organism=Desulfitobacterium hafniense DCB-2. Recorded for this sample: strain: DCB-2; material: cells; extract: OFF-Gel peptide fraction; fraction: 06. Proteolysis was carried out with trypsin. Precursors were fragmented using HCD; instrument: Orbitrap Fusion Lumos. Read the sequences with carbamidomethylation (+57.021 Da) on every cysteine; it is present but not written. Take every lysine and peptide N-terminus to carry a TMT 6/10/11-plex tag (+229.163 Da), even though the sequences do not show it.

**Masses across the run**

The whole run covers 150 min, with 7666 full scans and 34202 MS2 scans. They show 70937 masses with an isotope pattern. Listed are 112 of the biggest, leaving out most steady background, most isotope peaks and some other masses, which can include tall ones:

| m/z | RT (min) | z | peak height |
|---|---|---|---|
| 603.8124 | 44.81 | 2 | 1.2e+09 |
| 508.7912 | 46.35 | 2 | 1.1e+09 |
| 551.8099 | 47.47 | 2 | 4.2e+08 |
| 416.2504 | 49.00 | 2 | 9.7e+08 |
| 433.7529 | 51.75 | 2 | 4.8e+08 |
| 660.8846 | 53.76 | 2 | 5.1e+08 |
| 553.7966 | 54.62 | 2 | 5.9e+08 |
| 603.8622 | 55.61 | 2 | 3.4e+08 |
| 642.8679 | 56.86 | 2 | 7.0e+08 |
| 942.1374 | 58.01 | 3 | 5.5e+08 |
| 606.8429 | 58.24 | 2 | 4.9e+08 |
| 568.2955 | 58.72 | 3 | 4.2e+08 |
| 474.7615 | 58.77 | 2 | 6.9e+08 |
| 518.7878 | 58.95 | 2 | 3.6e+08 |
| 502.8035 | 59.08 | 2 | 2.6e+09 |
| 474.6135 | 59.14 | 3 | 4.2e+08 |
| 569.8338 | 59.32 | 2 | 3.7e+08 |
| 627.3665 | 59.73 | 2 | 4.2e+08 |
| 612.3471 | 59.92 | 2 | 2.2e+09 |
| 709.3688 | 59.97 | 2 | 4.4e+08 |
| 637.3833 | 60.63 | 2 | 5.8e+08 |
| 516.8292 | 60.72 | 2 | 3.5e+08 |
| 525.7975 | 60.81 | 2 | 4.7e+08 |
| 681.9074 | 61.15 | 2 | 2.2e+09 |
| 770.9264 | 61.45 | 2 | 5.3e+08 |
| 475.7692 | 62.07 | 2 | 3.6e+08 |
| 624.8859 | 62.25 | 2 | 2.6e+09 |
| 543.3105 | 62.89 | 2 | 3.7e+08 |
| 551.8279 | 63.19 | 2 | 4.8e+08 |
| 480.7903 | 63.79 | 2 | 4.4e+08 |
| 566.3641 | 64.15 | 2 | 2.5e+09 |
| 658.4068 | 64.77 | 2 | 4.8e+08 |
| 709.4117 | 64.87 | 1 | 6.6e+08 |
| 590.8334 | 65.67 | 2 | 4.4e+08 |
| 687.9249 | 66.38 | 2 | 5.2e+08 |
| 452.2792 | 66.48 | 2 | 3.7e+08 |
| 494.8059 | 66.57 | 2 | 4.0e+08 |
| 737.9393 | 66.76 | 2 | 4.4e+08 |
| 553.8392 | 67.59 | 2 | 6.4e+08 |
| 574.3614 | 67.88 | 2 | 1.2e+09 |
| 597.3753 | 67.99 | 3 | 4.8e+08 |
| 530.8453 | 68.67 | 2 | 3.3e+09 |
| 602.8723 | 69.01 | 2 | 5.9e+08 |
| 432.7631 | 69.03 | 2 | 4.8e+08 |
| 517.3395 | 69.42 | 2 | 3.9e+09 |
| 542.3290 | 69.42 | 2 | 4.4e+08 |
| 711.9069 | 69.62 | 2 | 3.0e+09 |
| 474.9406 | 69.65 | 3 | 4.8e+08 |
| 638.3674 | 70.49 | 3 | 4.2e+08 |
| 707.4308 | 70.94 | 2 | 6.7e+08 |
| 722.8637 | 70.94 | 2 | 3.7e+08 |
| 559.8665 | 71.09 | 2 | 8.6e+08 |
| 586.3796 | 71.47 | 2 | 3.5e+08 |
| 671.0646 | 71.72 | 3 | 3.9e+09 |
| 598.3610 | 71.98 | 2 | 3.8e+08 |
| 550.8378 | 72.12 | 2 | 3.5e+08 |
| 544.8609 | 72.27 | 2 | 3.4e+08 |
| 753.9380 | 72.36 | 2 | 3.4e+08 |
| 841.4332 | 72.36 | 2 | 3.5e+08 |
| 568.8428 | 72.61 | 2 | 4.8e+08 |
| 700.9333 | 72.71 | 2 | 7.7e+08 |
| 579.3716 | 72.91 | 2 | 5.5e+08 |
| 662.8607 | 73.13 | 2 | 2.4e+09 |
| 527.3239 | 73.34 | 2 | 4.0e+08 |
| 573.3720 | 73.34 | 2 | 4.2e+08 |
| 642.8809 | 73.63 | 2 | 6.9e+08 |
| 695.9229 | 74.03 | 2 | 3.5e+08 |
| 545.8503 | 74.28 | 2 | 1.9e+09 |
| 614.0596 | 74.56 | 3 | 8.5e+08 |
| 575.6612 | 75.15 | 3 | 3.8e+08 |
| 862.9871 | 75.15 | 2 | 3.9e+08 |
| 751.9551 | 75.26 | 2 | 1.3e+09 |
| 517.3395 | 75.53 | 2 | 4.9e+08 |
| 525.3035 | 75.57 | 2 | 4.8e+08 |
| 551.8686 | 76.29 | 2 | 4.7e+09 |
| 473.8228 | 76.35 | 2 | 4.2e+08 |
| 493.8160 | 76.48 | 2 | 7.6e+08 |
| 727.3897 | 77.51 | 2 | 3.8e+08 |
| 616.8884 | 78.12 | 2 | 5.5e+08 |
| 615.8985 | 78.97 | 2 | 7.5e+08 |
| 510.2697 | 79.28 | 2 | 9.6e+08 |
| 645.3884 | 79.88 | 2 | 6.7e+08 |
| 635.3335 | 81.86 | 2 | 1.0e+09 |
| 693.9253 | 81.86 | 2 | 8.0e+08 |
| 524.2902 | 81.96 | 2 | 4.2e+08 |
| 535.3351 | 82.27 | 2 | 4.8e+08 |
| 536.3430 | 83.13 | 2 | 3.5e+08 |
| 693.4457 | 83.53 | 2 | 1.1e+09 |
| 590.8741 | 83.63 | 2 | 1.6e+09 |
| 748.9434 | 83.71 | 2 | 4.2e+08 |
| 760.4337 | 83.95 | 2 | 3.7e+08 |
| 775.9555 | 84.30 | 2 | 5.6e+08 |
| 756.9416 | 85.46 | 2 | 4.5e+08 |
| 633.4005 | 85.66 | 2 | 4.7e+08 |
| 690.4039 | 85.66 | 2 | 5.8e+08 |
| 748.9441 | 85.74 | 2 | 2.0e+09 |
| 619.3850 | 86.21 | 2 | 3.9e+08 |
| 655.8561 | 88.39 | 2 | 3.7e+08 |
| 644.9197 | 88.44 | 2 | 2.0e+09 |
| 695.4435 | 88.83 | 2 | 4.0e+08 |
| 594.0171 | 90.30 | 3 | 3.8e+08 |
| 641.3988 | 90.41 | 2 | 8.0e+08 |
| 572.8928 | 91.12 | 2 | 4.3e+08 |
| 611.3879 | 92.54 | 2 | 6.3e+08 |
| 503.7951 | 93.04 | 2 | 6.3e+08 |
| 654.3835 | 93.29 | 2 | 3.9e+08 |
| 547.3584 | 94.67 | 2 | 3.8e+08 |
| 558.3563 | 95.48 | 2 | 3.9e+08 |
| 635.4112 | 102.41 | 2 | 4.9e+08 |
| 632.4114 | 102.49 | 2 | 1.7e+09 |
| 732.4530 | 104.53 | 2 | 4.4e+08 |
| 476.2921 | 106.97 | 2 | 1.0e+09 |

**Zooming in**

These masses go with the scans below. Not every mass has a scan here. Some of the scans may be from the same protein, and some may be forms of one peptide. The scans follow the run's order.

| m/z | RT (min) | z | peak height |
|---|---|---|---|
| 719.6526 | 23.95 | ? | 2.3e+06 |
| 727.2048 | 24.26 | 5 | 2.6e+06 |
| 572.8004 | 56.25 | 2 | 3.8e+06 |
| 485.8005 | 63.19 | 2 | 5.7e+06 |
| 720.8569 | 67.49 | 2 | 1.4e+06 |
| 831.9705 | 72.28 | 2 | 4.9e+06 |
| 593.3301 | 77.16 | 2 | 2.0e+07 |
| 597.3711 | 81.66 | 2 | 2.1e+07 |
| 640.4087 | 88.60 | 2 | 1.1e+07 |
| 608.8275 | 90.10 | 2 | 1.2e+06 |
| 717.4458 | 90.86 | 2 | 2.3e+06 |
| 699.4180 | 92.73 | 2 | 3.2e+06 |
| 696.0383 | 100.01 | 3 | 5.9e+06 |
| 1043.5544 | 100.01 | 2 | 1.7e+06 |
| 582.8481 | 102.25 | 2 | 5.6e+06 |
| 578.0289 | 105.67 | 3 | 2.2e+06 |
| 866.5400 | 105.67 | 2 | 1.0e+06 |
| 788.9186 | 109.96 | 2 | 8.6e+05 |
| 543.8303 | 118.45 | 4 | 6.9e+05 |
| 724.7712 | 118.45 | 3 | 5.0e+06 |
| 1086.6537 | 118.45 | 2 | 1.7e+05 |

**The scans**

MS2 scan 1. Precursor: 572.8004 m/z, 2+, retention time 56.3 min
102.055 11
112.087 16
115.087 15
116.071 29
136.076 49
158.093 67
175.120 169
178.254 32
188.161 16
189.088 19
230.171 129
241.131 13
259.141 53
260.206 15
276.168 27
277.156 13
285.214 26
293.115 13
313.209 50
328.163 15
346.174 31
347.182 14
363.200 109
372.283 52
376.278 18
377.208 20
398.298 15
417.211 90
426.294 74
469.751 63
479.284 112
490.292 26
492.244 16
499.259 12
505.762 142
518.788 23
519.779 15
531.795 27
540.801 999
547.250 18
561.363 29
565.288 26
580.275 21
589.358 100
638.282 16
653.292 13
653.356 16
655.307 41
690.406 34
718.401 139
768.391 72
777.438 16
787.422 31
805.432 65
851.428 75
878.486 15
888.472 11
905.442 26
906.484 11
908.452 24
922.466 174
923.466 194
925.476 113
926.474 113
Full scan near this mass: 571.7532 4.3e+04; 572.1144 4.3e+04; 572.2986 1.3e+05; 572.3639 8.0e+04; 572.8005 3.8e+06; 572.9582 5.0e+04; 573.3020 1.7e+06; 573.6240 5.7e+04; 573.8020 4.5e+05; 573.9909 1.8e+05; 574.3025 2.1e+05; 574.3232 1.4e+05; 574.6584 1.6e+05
Suggested sequence: M[Oxidation]LYESTR
Probability: 99%
Fragment assignments: y1 = 175.120; y2 = 276.168; y3 = 363.200; y4 = 492.244; y5 = 655.307; y6 = 768.391; b1 = 377.208; b2 = 490.292; b3 = 653.356; y1-NH3 = 158.093; y2-NH3 = 259.141; y3-NH3 = 346.174; y5-NH3 = 638.282; b2-CH4SO = 426.294; b3-CH4SO = 589.358; b4-CH4SO = 718.401; b5-CH4SO = 805.432; b5-H2O = 851.428; b6-CH4SO = 906.484; prec-CH4SO++ = 540.801; imm(E) = 102.055; imm(R-NH3) = 112.087; imm(Y) = 136.076; whole tag = 230.171

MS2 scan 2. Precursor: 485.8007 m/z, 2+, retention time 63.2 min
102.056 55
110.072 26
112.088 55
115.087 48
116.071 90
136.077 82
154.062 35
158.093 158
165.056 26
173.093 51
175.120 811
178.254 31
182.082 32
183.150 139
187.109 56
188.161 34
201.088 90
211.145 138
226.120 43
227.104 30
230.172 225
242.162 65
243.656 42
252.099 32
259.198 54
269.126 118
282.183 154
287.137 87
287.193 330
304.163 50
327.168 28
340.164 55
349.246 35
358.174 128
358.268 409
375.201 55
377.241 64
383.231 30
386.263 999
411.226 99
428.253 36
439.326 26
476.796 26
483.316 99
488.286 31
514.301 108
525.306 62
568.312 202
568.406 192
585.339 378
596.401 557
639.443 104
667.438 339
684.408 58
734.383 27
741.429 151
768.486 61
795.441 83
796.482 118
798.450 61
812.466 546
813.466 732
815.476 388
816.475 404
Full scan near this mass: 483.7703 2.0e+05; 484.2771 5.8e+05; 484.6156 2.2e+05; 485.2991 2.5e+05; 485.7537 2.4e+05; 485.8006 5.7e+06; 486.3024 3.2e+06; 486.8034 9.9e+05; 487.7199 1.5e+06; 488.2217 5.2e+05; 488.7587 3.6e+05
Suggested sequence: GVPLAER
Probability: 99%
Fragment assignments: y1 = 175.120; y2 = 304.163; y3 = 375.201; y4 = 488.286; y5 = 585.339; y6 = 684.408; b1 = 287.193; b2 = 386.263; b3 = 483.316; b4 = 596.401; b5 = 667.438; b6 = 796.482; y1-NH3 = 158.093; y2-NH3 = 287.137; y3-NH3 = 358.174; y5-NH3 = 568.312; a1 = 259.198; a2 = 358.268; a4 = 568.406; a5 = 639.443; a6 = 768.486; prec-H2O++ = 476.796; internal AE-CO = 173.093; internal PL-CO = 183.150; internal AE = 201.088; internal PL = 211.145; internal PLA = 282.183; internal PLAE = 411.226; imm(E) = 102.056; imm(R-NH3) = 112.088; whole tag = 230.172

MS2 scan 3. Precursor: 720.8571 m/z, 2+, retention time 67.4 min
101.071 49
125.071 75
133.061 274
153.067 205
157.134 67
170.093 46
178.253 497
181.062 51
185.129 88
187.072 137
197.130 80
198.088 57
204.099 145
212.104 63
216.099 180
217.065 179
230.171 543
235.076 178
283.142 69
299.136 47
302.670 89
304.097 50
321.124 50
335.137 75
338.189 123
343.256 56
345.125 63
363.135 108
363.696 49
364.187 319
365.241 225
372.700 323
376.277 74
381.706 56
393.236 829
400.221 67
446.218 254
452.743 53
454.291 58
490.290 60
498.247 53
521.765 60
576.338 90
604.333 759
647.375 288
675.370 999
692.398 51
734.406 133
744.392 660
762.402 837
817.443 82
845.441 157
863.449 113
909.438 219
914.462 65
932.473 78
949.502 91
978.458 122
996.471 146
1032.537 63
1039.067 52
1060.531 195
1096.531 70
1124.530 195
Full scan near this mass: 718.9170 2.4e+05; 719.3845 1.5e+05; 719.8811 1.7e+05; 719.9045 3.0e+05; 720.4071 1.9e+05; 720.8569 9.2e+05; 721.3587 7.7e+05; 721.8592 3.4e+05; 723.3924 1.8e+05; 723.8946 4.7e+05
Suggested sequence: YPNASM[Oxidation]SQLAN
Probability: 99%
Fragment assignments: y1 = 133.061; y2 = 204.099; b1 = 393.236; b2 = 490.290; b3 = 604.333; b4 = 675.370; b5 = 762.402; b6 = 909.438; b7 = 996.471; b8 = 1124.530; y2-NH3 = 187.072; b5-H2O = 744.392; b6-CH4SO = 845.441; b7-CH4SO = 932.473; b7-H2O = 978.458; b8-CH4SO = 1060.531; a1 = 365.241; a3 = 576.338; a4 = 647.375; a5 = 734.406; a8 = 1096.531; internal LA-CO = 157.134; internal LA = 185.129; internal SQ-H2O = 198.088; internal PN = 212.104; internal SQ = 216.099; internal SM[Oxidation]-H2O = 217.065; internal SM[Oxidation] = 235.076; internal PNA = 283.142; internal M[Oxidation]SQ-H2O = 345.125; internal M[Oxidation]SQ = 363.135; internal SQLA = 400.221; imm(Q) = 101.071; whole tag = 230.171

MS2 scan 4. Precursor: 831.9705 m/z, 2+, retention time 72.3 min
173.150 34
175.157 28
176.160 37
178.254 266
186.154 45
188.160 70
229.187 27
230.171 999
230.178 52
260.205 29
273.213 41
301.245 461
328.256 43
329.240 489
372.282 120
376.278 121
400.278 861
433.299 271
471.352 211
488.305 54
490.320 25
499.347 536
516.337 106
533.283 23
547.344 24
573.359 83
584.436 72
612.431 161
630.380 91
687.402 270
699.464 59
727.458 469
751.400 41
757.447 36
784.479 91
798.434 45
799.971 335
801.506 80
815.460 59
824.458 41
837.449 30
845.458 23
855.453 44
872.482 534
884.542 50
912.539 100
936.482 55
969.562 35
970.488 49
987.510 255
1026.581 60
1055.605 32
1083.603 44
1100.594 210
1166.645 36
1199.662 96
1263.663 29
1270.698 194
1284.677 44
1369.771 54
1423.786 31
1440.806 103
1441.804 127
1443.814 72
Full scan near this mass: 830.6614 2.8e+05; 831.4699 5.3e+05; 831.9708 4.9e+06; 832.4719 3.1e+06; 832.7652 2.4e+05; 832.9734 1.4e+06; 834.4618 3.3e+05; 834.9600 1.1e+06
Suggested sequence: VAVIDGQGGGM[Oxidation]GK
Probability: 99%
Fragment assignments: y1 = 376.278; y2 = 433.299; y6 = 751.400; y8 = 936.482; y11 = 1263.663; b1 = 329.240; b2 = 400.278; b3 = 499.347; b4 = 612.431; b5 = 727.458; b6 = 784.479; b7 = 912.539; b8 = 969.562; b9 = 1026.581; b10 = 1083.603; y3-CH4SO = 516.337; y4-CH4SO = 573.359; y5-CH4SO = 630.380; y6-CH4SO = 687.402; y7-CH4SO = 815.460; y8-CH4SO = 872.482; y9-CH4SO = 987.510; y10-CH4SO = 1100.594; y11-CH4SO = 1199.662; y12-CH4SO = 1270.698; b11-CH4SO = 1166.645; a1 = 301.245; a2 = 372.282; a3 = 471.352; a4 = 584.436; a5 = 699.464; a7 = 884.542; a10 = 1055.605; prec-CH4SO++ = 799.971; whole tag = 230.171

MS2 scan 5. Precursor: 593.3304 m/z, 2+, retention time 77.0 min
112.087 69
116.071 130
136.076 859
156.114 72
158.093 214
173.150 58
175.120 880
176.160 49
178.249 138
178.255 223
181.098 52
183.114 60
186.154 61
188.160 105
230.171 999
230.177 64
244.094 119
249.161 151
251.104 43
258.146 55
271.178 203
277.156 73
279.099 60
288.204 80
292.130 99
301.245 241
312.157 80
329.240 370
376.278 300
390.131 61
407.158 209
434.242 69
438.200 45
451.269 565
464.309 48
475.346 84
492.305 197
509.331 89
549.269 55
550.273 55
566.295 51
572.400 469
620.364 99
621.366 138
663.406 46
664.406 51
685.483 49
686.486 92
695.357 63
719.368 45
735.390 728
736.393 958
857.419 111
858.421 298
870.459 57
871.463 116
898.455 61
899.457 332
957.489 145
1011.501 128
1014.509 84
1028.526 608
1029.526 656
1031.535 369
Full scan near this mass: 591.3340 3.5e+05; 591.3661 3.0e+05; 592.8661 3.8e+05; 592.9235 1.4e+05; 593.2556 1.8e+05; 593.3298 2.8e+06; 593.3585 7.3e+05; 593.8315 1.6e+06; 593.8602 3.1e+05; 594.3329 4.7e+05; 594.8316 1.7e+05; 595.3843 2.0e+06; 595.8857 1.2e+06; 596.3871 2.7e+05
Suggested sequence: VYQDYLR
Probability: 99%
Fragment assignments: y1 = 175.120; y2 = 288.204; y3 = 451.269; y4 = 566.295; y6 = 857.419; b1 = 329.240; b2 = 492.305; b3 = 620.364; b4 = 735.390; b5 = 898.455; y1-NH3 = 158.093; y2-NH3 = 271.178; y3-NH3 = 434.242; y4-NH3 = 549.269; a1 = 301.245; a2 = 464.309; a5 = 870.459; internal YQD = 407.158; imm(R-NH3) = 112.087; imm(Y) = 136.076; whole tag = 230.171

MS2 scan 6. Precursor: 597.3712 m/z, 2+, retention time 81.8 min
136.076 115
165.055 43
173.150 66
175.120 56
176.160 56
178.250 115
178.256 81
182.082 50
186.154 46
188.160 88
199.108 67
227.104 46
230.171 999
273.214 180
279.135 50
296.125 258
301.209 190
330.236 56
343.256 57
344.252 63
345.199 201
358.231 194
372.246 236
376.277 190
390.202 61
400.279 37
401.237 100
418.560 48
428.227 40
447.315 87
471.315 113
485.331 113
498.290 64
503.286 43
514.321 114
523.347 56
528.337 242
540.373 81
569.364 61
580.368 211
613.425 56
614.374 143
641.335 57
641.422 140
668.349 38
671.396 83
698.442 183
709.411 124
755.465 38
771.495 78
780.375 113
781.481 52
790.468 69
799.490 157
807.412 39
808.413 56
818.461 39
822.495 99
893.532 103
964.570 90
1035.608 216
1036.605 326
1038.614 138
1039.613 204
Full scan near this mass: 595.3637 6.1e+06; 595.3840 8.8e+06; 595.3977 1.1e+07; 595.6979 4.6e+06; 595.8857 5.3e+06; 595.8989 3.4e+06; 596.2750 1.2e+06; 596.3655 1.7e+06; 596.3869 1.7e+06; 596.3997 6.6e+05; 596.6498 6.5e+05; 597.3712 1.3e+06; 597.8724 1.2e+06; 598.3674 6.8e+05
Suggested sequence: AALEGFK
Probability: 99%
Fragment assignments: y1 = 376.277; y2 = 523.347; y3 = 580.368; y4 = 709.411; y5 = 822.495; y6 = 893.532; b1 = 301.209; b2 = 372.246; b3 = 485.331; b4 = 614.374; b5 = 671.396; b6 = 818.461; a1 = 273.214; a2 = 344.252; a6 = 790.468; whole tag = 230.171

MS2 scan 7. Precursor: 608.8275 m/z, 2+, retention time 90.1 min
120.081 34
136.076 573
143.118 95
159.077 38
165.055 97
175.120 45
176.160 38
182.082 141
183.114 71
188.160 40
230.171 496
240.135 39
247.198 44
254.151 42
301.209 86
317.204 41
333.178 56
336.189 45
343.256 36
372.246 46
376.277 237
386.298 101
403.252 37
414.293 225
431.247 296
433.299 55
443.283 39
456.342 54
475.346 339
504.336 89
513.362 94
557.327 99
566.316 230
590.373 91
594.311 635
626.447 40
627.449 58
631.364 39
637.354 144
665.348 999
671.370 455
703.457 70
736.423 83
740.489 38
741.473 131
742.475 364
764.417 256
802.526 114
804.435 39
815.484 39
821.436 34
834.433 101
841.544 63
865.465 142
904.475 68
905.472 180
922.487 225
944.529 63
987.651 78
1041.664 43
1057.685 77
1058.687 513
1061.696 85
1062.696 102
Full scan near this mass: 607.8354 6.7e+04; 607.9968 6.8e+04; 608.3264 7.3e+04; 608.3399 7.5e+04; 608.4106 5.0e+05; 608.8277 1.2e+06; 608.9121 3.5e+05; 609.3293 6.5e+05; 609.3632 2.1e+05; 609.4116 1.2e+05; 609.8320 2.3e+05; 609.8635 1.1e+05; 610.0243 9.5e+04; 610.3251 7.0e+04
Suggested sequence: SNYAVTGLY
Probability: 99%
Fragment assignments: y1 = 182.082; b1 = 317.204; b2 = 431.247; b3 = 594.311; b4 = 665.348; b5 = 764.417; b6 = 865.465; b7 = 922.487; b7-H2O = 904.475; a2 = 403.252; a3 = 566.316; a4 = 637.354; a5 = 736.423; internal TG = 159.077; imm(Y) = 136.076; whole tag = 230.171

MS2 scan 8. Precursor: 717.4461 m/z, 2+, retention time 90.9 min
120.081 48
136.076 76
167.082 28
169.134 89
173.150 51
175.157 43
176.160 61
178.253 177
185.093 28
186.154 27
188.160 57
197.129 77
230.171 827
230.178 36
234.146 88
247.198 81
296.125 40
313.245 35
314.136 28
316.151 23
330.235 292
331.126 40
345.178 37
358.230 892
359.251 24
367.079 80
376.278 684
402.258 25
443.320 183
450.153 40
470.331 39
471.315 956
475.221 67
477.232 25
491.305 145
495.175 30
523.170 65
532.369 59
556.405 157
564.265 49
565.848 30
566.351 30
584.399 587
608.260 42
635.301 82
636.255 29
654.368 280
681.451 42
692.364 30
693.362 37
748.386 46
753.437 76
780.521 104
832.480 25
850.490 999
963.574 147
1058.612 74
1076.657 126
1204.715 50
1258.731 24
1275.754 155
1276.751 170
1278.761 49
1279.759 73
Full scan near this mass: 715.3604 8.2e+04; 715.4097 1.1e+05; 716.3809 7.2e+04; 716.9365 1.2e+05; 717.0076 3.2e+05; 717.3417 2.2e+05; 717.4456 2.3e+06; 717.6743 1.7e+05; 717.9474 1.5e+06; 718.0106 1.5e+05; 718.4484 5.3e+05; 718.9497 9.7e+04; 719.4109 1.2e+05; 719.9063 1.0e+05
Suggested sequence: QLLPVYDK
Probability: 99%
Fragment assignments: y1 = 376.278; y2 = 491.305; y3 = 654.368; y4 = 753.437; y5 = 850.490; y6 = 963.574; y7 = 1076.657; b1 = 358.230; b2 = 471.315; b3 = 584.399; b4 = 681.451; b5 = 780.521; b7 = 1058.612; y1-NH3 = 359.251; y5-H2O = 832.480; a1 = 330.235; a2 = 443.320; a3 = 556.405; internal PV-CO = 169.134; internal PV = 197.129; internal PVYD = 475.221; imm(Y) = 136.076; whole tag = 230.171

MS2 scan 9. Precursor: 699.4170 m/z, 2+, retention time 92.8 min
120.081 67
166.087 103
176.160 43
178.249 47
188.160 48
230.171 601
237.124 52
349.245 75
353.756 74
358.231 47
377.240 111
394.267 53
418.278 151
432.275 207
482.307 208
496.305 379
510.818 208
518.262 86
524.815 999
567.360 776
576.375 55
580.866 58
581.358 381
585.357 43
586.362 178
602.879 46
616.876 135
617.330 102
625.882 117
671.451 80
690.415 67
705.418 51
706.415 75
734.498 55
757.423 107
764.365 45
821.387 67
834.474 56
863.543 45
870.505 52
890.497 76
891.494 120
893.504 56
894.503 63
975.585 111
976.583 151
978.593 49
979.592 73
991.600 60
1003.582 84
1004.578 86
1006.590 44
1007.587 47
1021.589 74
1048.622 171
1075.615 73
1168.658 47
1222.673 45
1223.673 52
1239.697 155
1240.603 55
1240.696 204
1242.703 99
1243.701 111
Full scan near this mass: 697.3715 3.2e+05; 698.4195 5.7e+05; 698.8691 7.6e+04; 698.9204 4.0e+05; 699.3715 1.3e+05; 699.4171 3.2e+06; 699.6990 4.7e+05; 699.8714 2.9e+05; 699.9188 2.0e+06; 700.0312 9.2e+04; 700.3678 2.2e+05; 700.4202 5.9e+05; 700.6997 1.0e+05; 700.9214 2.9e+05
Suggested sequence: FKEQGIAF
Probability: 99%
Fragment assignments: y1 = 166.087; y2 = 237.124; y7 = 1021.589; b1 = 377.240; b2 = 734.498; b3 = 863.543; b4 = 991.600; b4++ = 496.305; b5 = 1048.622; b5++ = 524.815; b6++ = 581.358; b7++ = 616.876; y5-NH3 = 518.262; y7-H2O = 1003.582; a1 = 349.245; prec-H2O++ = 690.415; imm(F) = 120.081; whole tag = 230.171; y7-H2O 13C = 1004.578

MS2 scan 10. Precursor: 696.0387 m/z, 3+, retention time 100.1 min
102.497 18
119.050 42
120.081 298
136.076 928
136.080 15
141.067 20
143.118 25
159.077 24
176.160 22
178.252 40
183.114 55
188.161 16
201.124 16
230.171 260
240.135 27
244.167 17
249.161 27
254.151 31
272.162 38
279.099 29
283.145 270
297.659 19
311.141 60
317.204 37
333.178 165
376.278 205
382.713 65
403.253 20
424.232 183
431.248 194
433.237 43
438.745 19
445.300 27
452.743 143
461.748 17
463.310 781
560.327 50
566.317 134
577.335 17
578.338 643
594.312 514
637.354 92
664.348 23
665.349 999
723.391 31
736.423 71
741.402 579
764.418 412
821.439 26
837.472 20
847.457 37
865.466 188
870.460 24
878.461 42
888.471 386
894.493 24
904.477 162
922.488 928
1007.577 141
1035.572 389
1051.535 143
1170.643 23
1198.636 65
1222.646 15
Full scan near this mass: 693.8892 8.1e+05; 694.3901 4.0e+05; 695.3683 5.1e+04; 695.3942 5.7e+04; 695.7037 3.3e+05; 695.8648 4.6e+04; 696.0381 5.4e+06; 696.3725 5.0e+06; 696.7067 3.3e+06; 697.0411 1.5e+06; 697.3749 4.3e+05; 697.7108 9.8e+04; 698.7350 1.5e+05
Compared with scan 7, this peptide measures about 869.45 Da heavier. The peaks in common include scan 7's b1, b2, b3, b4, b5, b6 and b7. Moved by the same mass: scan 7's y1 to 1051.535 (y6 here).
Suggested sequence: SNYAVTGLYFYDSK
Probability: 99%
Fragment assignments: y1 = 376.278; y2 = 463.310; y3 = 578.338; y4 = 741.402; y5 = 888.471; y6 = 1051.535; b1 = 317.204; b2 = 431.248; b3 = 594.312; b4 = 665.349; b5 = 764.418; b6 = 865.466; b7 = 922.488; b8 = 1035.572; b9 = 1198.636; y2-H2O = 445.300; y3-H2O = 560.327; y4-H2O = 723.391; y5-H2O = 870.460; b6-H2O = 847.457; b7-H2O = 904.477; a2 = 403.253; a3 = 566.317; a4 = 637.354; a5 = 736.423; a6 = 837.472; a7 = 894.493; a8 = 1007.577; a9 = 1170.643; internal TG-H2O = 141.067; internal TG = 159.077; internal VT-H2O = 183.114; internal VT = 201.124; internal AVT-H2O = 254.151; internal AVT = 272.162; internal YD = 279.099; internal YF-CO = 283.145; internal YF = 311.141; imm(F) = 120.081; imm(Y) = 136.076; whole tag = 230.171

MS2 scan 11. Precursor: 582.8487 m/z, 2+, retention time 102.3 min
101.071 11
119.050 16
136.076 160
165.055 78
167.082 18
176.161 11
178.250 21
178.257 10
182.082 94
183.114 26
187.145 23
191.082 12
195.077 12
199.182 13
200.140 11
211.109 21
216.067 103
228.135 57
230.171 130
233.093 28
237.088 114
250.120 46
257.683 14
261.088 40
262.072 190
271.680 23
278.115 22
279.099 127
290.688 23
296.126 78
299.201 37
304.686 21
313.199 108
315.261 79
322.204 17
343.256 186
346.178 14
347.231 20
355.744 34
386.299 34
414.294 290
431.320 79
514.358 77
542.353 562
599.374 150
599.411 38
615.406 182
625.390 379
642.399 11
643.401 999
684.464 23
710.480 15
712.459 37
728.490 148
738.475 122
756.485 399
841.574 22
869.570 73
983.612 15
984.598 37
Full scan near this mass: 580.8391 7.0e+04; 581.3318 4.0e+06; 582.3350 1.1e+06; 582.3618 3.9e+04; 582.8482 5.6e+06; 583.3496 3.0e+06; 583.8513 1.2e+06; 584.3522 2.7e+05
Suggested sequence: LAQTIINY
Probability: 99%
Fragment assignments: y1 = 182.082; y2 = 296.126; b1 = 343.256; b2 = 414.294; b3 = 542.353; b4 = 643.401; b5 = 756.485; b6 = 869.570; b7 = 983.612; y2-H2O = 278.115; y2-NH3 = 279.099; b4-H2O = 625.390; b5-H2O = 738.475; a1 = 315.261; a2 = 386.299; a3 = 514.358; a4 = 615.406; a5 = 728.490; a6 = 841.574; internal IN-CO = 200.140; internal IN = 228.135; imm(Q) = 101.071; imm(Y) = 136.076; whole tag = 230.171

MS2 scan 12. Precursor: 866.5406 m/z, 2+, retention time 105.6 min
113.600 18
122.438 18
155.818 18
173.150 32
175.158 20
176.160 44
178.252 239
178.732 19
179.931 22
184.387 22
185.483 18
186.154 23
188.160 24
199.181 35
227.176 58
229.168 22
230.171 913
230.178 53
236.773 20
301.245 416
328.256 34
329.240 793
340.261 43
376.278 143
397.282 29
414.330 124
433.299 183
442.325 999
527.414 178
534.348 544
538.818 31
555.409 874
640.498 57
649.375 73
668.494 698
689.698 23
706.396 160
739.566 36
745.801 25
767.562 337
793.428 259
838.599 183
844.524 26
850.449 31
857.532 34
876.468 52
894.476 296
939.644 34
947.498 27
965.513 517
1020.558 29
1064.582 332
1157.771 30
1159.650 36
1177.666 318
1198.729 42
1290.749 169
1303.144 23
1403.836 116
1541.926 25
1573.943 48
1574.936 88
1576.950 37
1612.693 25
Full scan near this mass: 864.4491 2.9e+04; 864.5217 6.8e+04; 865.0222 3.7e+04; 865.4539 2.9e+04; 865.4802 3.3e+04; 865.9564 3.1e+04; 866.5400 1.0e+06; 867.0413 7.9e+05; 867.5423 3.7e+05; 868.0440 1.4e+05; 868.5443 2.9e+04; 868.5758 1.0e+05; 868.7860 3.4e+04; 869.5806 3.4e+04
Suggested sequence: VLILVATSGDTGK
Probability: 99%
Fragment assignments: y1 = 376.278; y2 = 433.299; y3 = 534.348; y4 = 649.375; y5 = 706.396; y6 = 793.428; y7 = 894.476; y8 = 965.513; y9 = 1064.582; y10 = 1177.666; y11 = 1290.749; y12 = 1403.836; b1 = 329.240; b2 = 442.325; b3 = 555.409; b4 = 668.494; b5 = 767.562; b6 = 838.599; b7 = 939.644; b10 = 1198.729; y7-H2O = 876.468; y8-H2O = 947.498; y10-H2O = 1159.650; a1 = 301.245; a2 = 414.330; a3 = 527.414; a4 = 640.498; a5 = 739.566; prec-H2O++ = 857.532; internal LI-CO = 199.181; internal LI = 227.176; internal LIL = 340.261; internal ILVA = 397.282; whole tag = 230.171

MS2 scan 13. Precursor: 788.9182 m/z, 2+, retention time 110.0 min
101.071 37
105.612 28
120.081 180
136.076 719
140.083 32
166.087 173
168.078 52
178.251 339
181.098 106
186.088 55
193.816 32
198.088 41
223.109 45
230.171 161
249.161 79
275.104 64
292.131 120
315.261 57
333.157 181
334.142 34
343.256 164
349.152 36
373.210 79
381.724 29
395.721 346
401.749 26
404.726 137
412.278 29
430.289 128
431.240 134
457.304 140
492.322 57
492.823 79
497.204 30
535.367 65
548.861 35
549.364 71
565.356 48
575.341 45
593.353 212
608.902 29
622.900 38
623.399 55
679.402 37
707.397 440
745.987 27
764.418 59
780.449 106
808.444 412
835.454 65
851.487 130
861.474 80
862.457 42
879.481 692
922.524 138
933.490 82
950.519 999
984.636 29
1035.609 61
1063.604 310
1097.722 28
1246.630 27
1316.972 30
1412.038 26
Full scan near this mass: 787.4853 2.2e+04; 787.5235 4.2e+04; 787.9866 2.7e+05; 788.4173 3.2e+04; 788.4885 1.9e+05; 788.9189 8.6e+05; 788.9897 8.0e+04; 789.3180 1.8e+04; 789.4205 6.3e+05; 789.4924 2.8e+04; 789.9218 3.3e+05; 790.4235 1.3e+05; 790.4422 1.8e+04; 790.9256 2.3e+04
Suggested sequence: ISYNTAALYQGF
Probability: 99%
Fragment assignments: y1 = 166.087; y2 = 223.109; b1 = 343.256; b2 = 430.289; b3 = 593.353; b4 = 707.397; b5 = 808.444; b6 = 879.481; b7 = 950.519; b8 = 1063.604; y3-H2O = 333.157; y3-NH3 = 334.142; y4-NH3 = 497.204; b2-H2O = 412.278; b3-H2O = 575.341; b6-H2O = 861.474; b6-NH3 = 862.457; b7-NH3 = 933.490; a1 = 315.261; a3 = 565.356; a4 = 679.402; a5 = 780.449; a6 = 851.487; a7 = 922.524; a8 = 1035.609; internal QG = 186.088; internal YQ = 292.131; internal YQG = 349.152; imm(Q) = 101.071; imm(F) = 120.081; imm(Y) = 136.076; whole tag = 230.171

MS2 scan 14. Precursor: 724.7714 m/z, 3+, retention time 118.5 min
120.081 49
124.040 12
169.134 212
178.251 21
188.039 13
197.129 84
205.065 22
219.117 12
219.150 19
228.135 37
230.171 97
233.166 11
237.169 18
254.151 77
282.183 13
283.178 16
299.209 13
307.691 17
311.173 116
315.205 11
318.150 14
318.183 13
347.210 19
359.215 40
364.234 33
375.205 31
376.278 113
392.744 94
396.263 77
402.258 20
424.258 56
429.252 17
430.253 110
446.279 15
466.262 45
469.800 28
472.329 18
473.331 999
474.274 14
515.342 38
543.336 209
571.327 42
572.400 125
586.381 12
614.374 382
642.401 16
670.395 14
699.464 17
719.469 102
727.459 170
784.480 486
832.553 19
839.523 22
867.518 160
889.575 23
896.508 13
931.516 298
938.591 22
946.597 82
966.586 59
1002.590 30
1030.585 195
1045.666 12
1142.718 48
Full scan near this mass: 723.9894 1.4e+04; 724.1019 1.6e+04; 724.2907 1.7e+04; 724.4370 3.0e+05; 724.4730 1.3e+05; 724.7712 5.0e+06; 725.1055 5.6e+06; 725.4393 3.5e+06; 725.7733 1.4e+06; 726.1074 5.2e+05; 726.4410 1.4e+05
Suggested sequence: EAIALGM[Oxidation]VPVGGLFVPK
Probability: 99%
Fragment assignments: y1 = 376.278; y2 = 473.331; y2++ = 237.169; y3 = 572.400; y4 = 719.469; y5 = 832.553; y6 = 889.575; y7 = 946.597; y8 = 1045.666; y9 = 1142.718; b1 = 359.215; b2 = 430.253; b3 = 543.336; b4 = 614.374; b5 = 727.459; b6 = 784.480; b7 = 931.516; b8 = 1030.585; b7-CH4SO = 867.518; b8-CH4SO = 966.586; a2 = 402.258; a3 = 515.342; a4 = 586.381; a5 = 699.464; a8 = 1002.590; internal VP-CO = 169.134; internal VP = 197.129; internal GM[Oxidation] = 205.065; internal GGL = 228.135; internal PVG = 254.151; internal PVGG = 311.173; internal LGM[Oxidation] = 318.150; internal GLF = 318.183; internal GGLF = 375.205; internal PVGGL = 424.258; internal PVGGLF = 571.327; imm(F) = 120.081; whole tag = 230.171

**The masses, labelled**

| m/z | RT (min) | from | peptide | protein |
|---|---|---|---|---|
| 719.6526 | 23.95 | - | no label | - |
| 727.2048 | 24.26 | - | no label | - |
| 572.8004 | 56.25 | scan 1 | M[Oxidation]LYESTR | Threonine synthase (B8G015) |
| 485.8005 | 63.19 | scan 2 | GVPLAER | pyrR |
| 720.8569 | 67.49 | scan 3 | YPNASM[Oxidation]SQLAN | Putative aminopeptidase (B8FTI6) |
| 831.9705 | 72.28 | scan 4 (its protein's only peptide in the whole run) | VAVIDGQGGGM[Oxidation]GK | DUF3842 family protein (B8FQW2) (rests on one peptide) |
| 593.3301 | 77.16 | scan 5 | VYQDYLR | Threonine synthase (B8G015) |
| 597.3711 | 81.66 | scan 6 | AALEGFK | Threonine synthase (B8G015) |
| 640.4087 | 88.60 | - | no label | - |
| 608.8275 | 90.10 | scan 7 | SNYAVTGLY | Glucose-1-phosphate thymidylyltransferase (B8FWH6) |
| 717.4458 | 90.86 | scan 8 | QLLPVYDK | Glucose-1-phosphate thymidylyltransferase (B8FWH6) |
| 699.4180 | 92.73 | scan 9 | FKEQGIAF | Threonine synthase (B8G015) |
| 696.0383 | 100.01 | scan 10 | SNYAVTGLYFYDSK | Glucose-1-phosphate thymidylyltransferase (B8FWH6) |
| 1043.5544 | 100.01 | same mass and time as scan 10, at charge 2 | SNYAVTGLYFYDSK | Glucose-1-phosphate thymidylyltransferase (B8FWH6) |
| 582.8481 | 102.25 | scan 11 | LAQTIINY | Putative aminopeptidase (B8FTI6) |
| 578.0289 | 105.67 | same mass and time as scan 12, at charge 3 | VLILVATSGDTGK | Threonine synthase (B8G015) |
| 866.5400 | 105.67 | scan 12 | VLILVATSGDTGK | Threonine synthase (B8G015) |
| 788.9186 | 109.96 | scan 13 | ISYNTAALYQGF | Putative aminopeptidase (B8FTI6) |
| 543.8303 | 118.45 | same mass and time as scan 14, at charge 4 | EAIALGM[Oxidation]VPVGGLFVPK | Threonine synthase (B8G015) |
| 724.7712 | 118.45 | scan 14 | EAIALGM[Oxidation]VPVGGLFVPK | Threonine synthase (B8G015) |
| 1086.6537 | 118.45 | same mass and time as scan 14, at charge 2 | EAIALGM[Oxidation]VPVGGLFVPK | Threonine synthase (B8G015) |

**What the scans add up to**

- Scans 1, 5, 6, 9, 12 and 14: 6 peptides of Threonine synthase (Dhaf_3053, B8G015). These scans cover residues 1-7, 17-33, 132-151, 212-219 and 402-408 of its 494 residues.
- Scans 3, 11 and 13: 3 peptides of Putative aminopeptidase (Dhaf_2391, B8FTI6). These scans cover residues 9-16, 137-147 and 230-241 of its 370 residues.
- Scans 7, 8 and 10: 3 peptides of Glucose-1-phosphate thymidylyltransferase (Dhaf_4472, B8FWH6). These scans cover residues 24-31 and 166-179 of its 292 residues.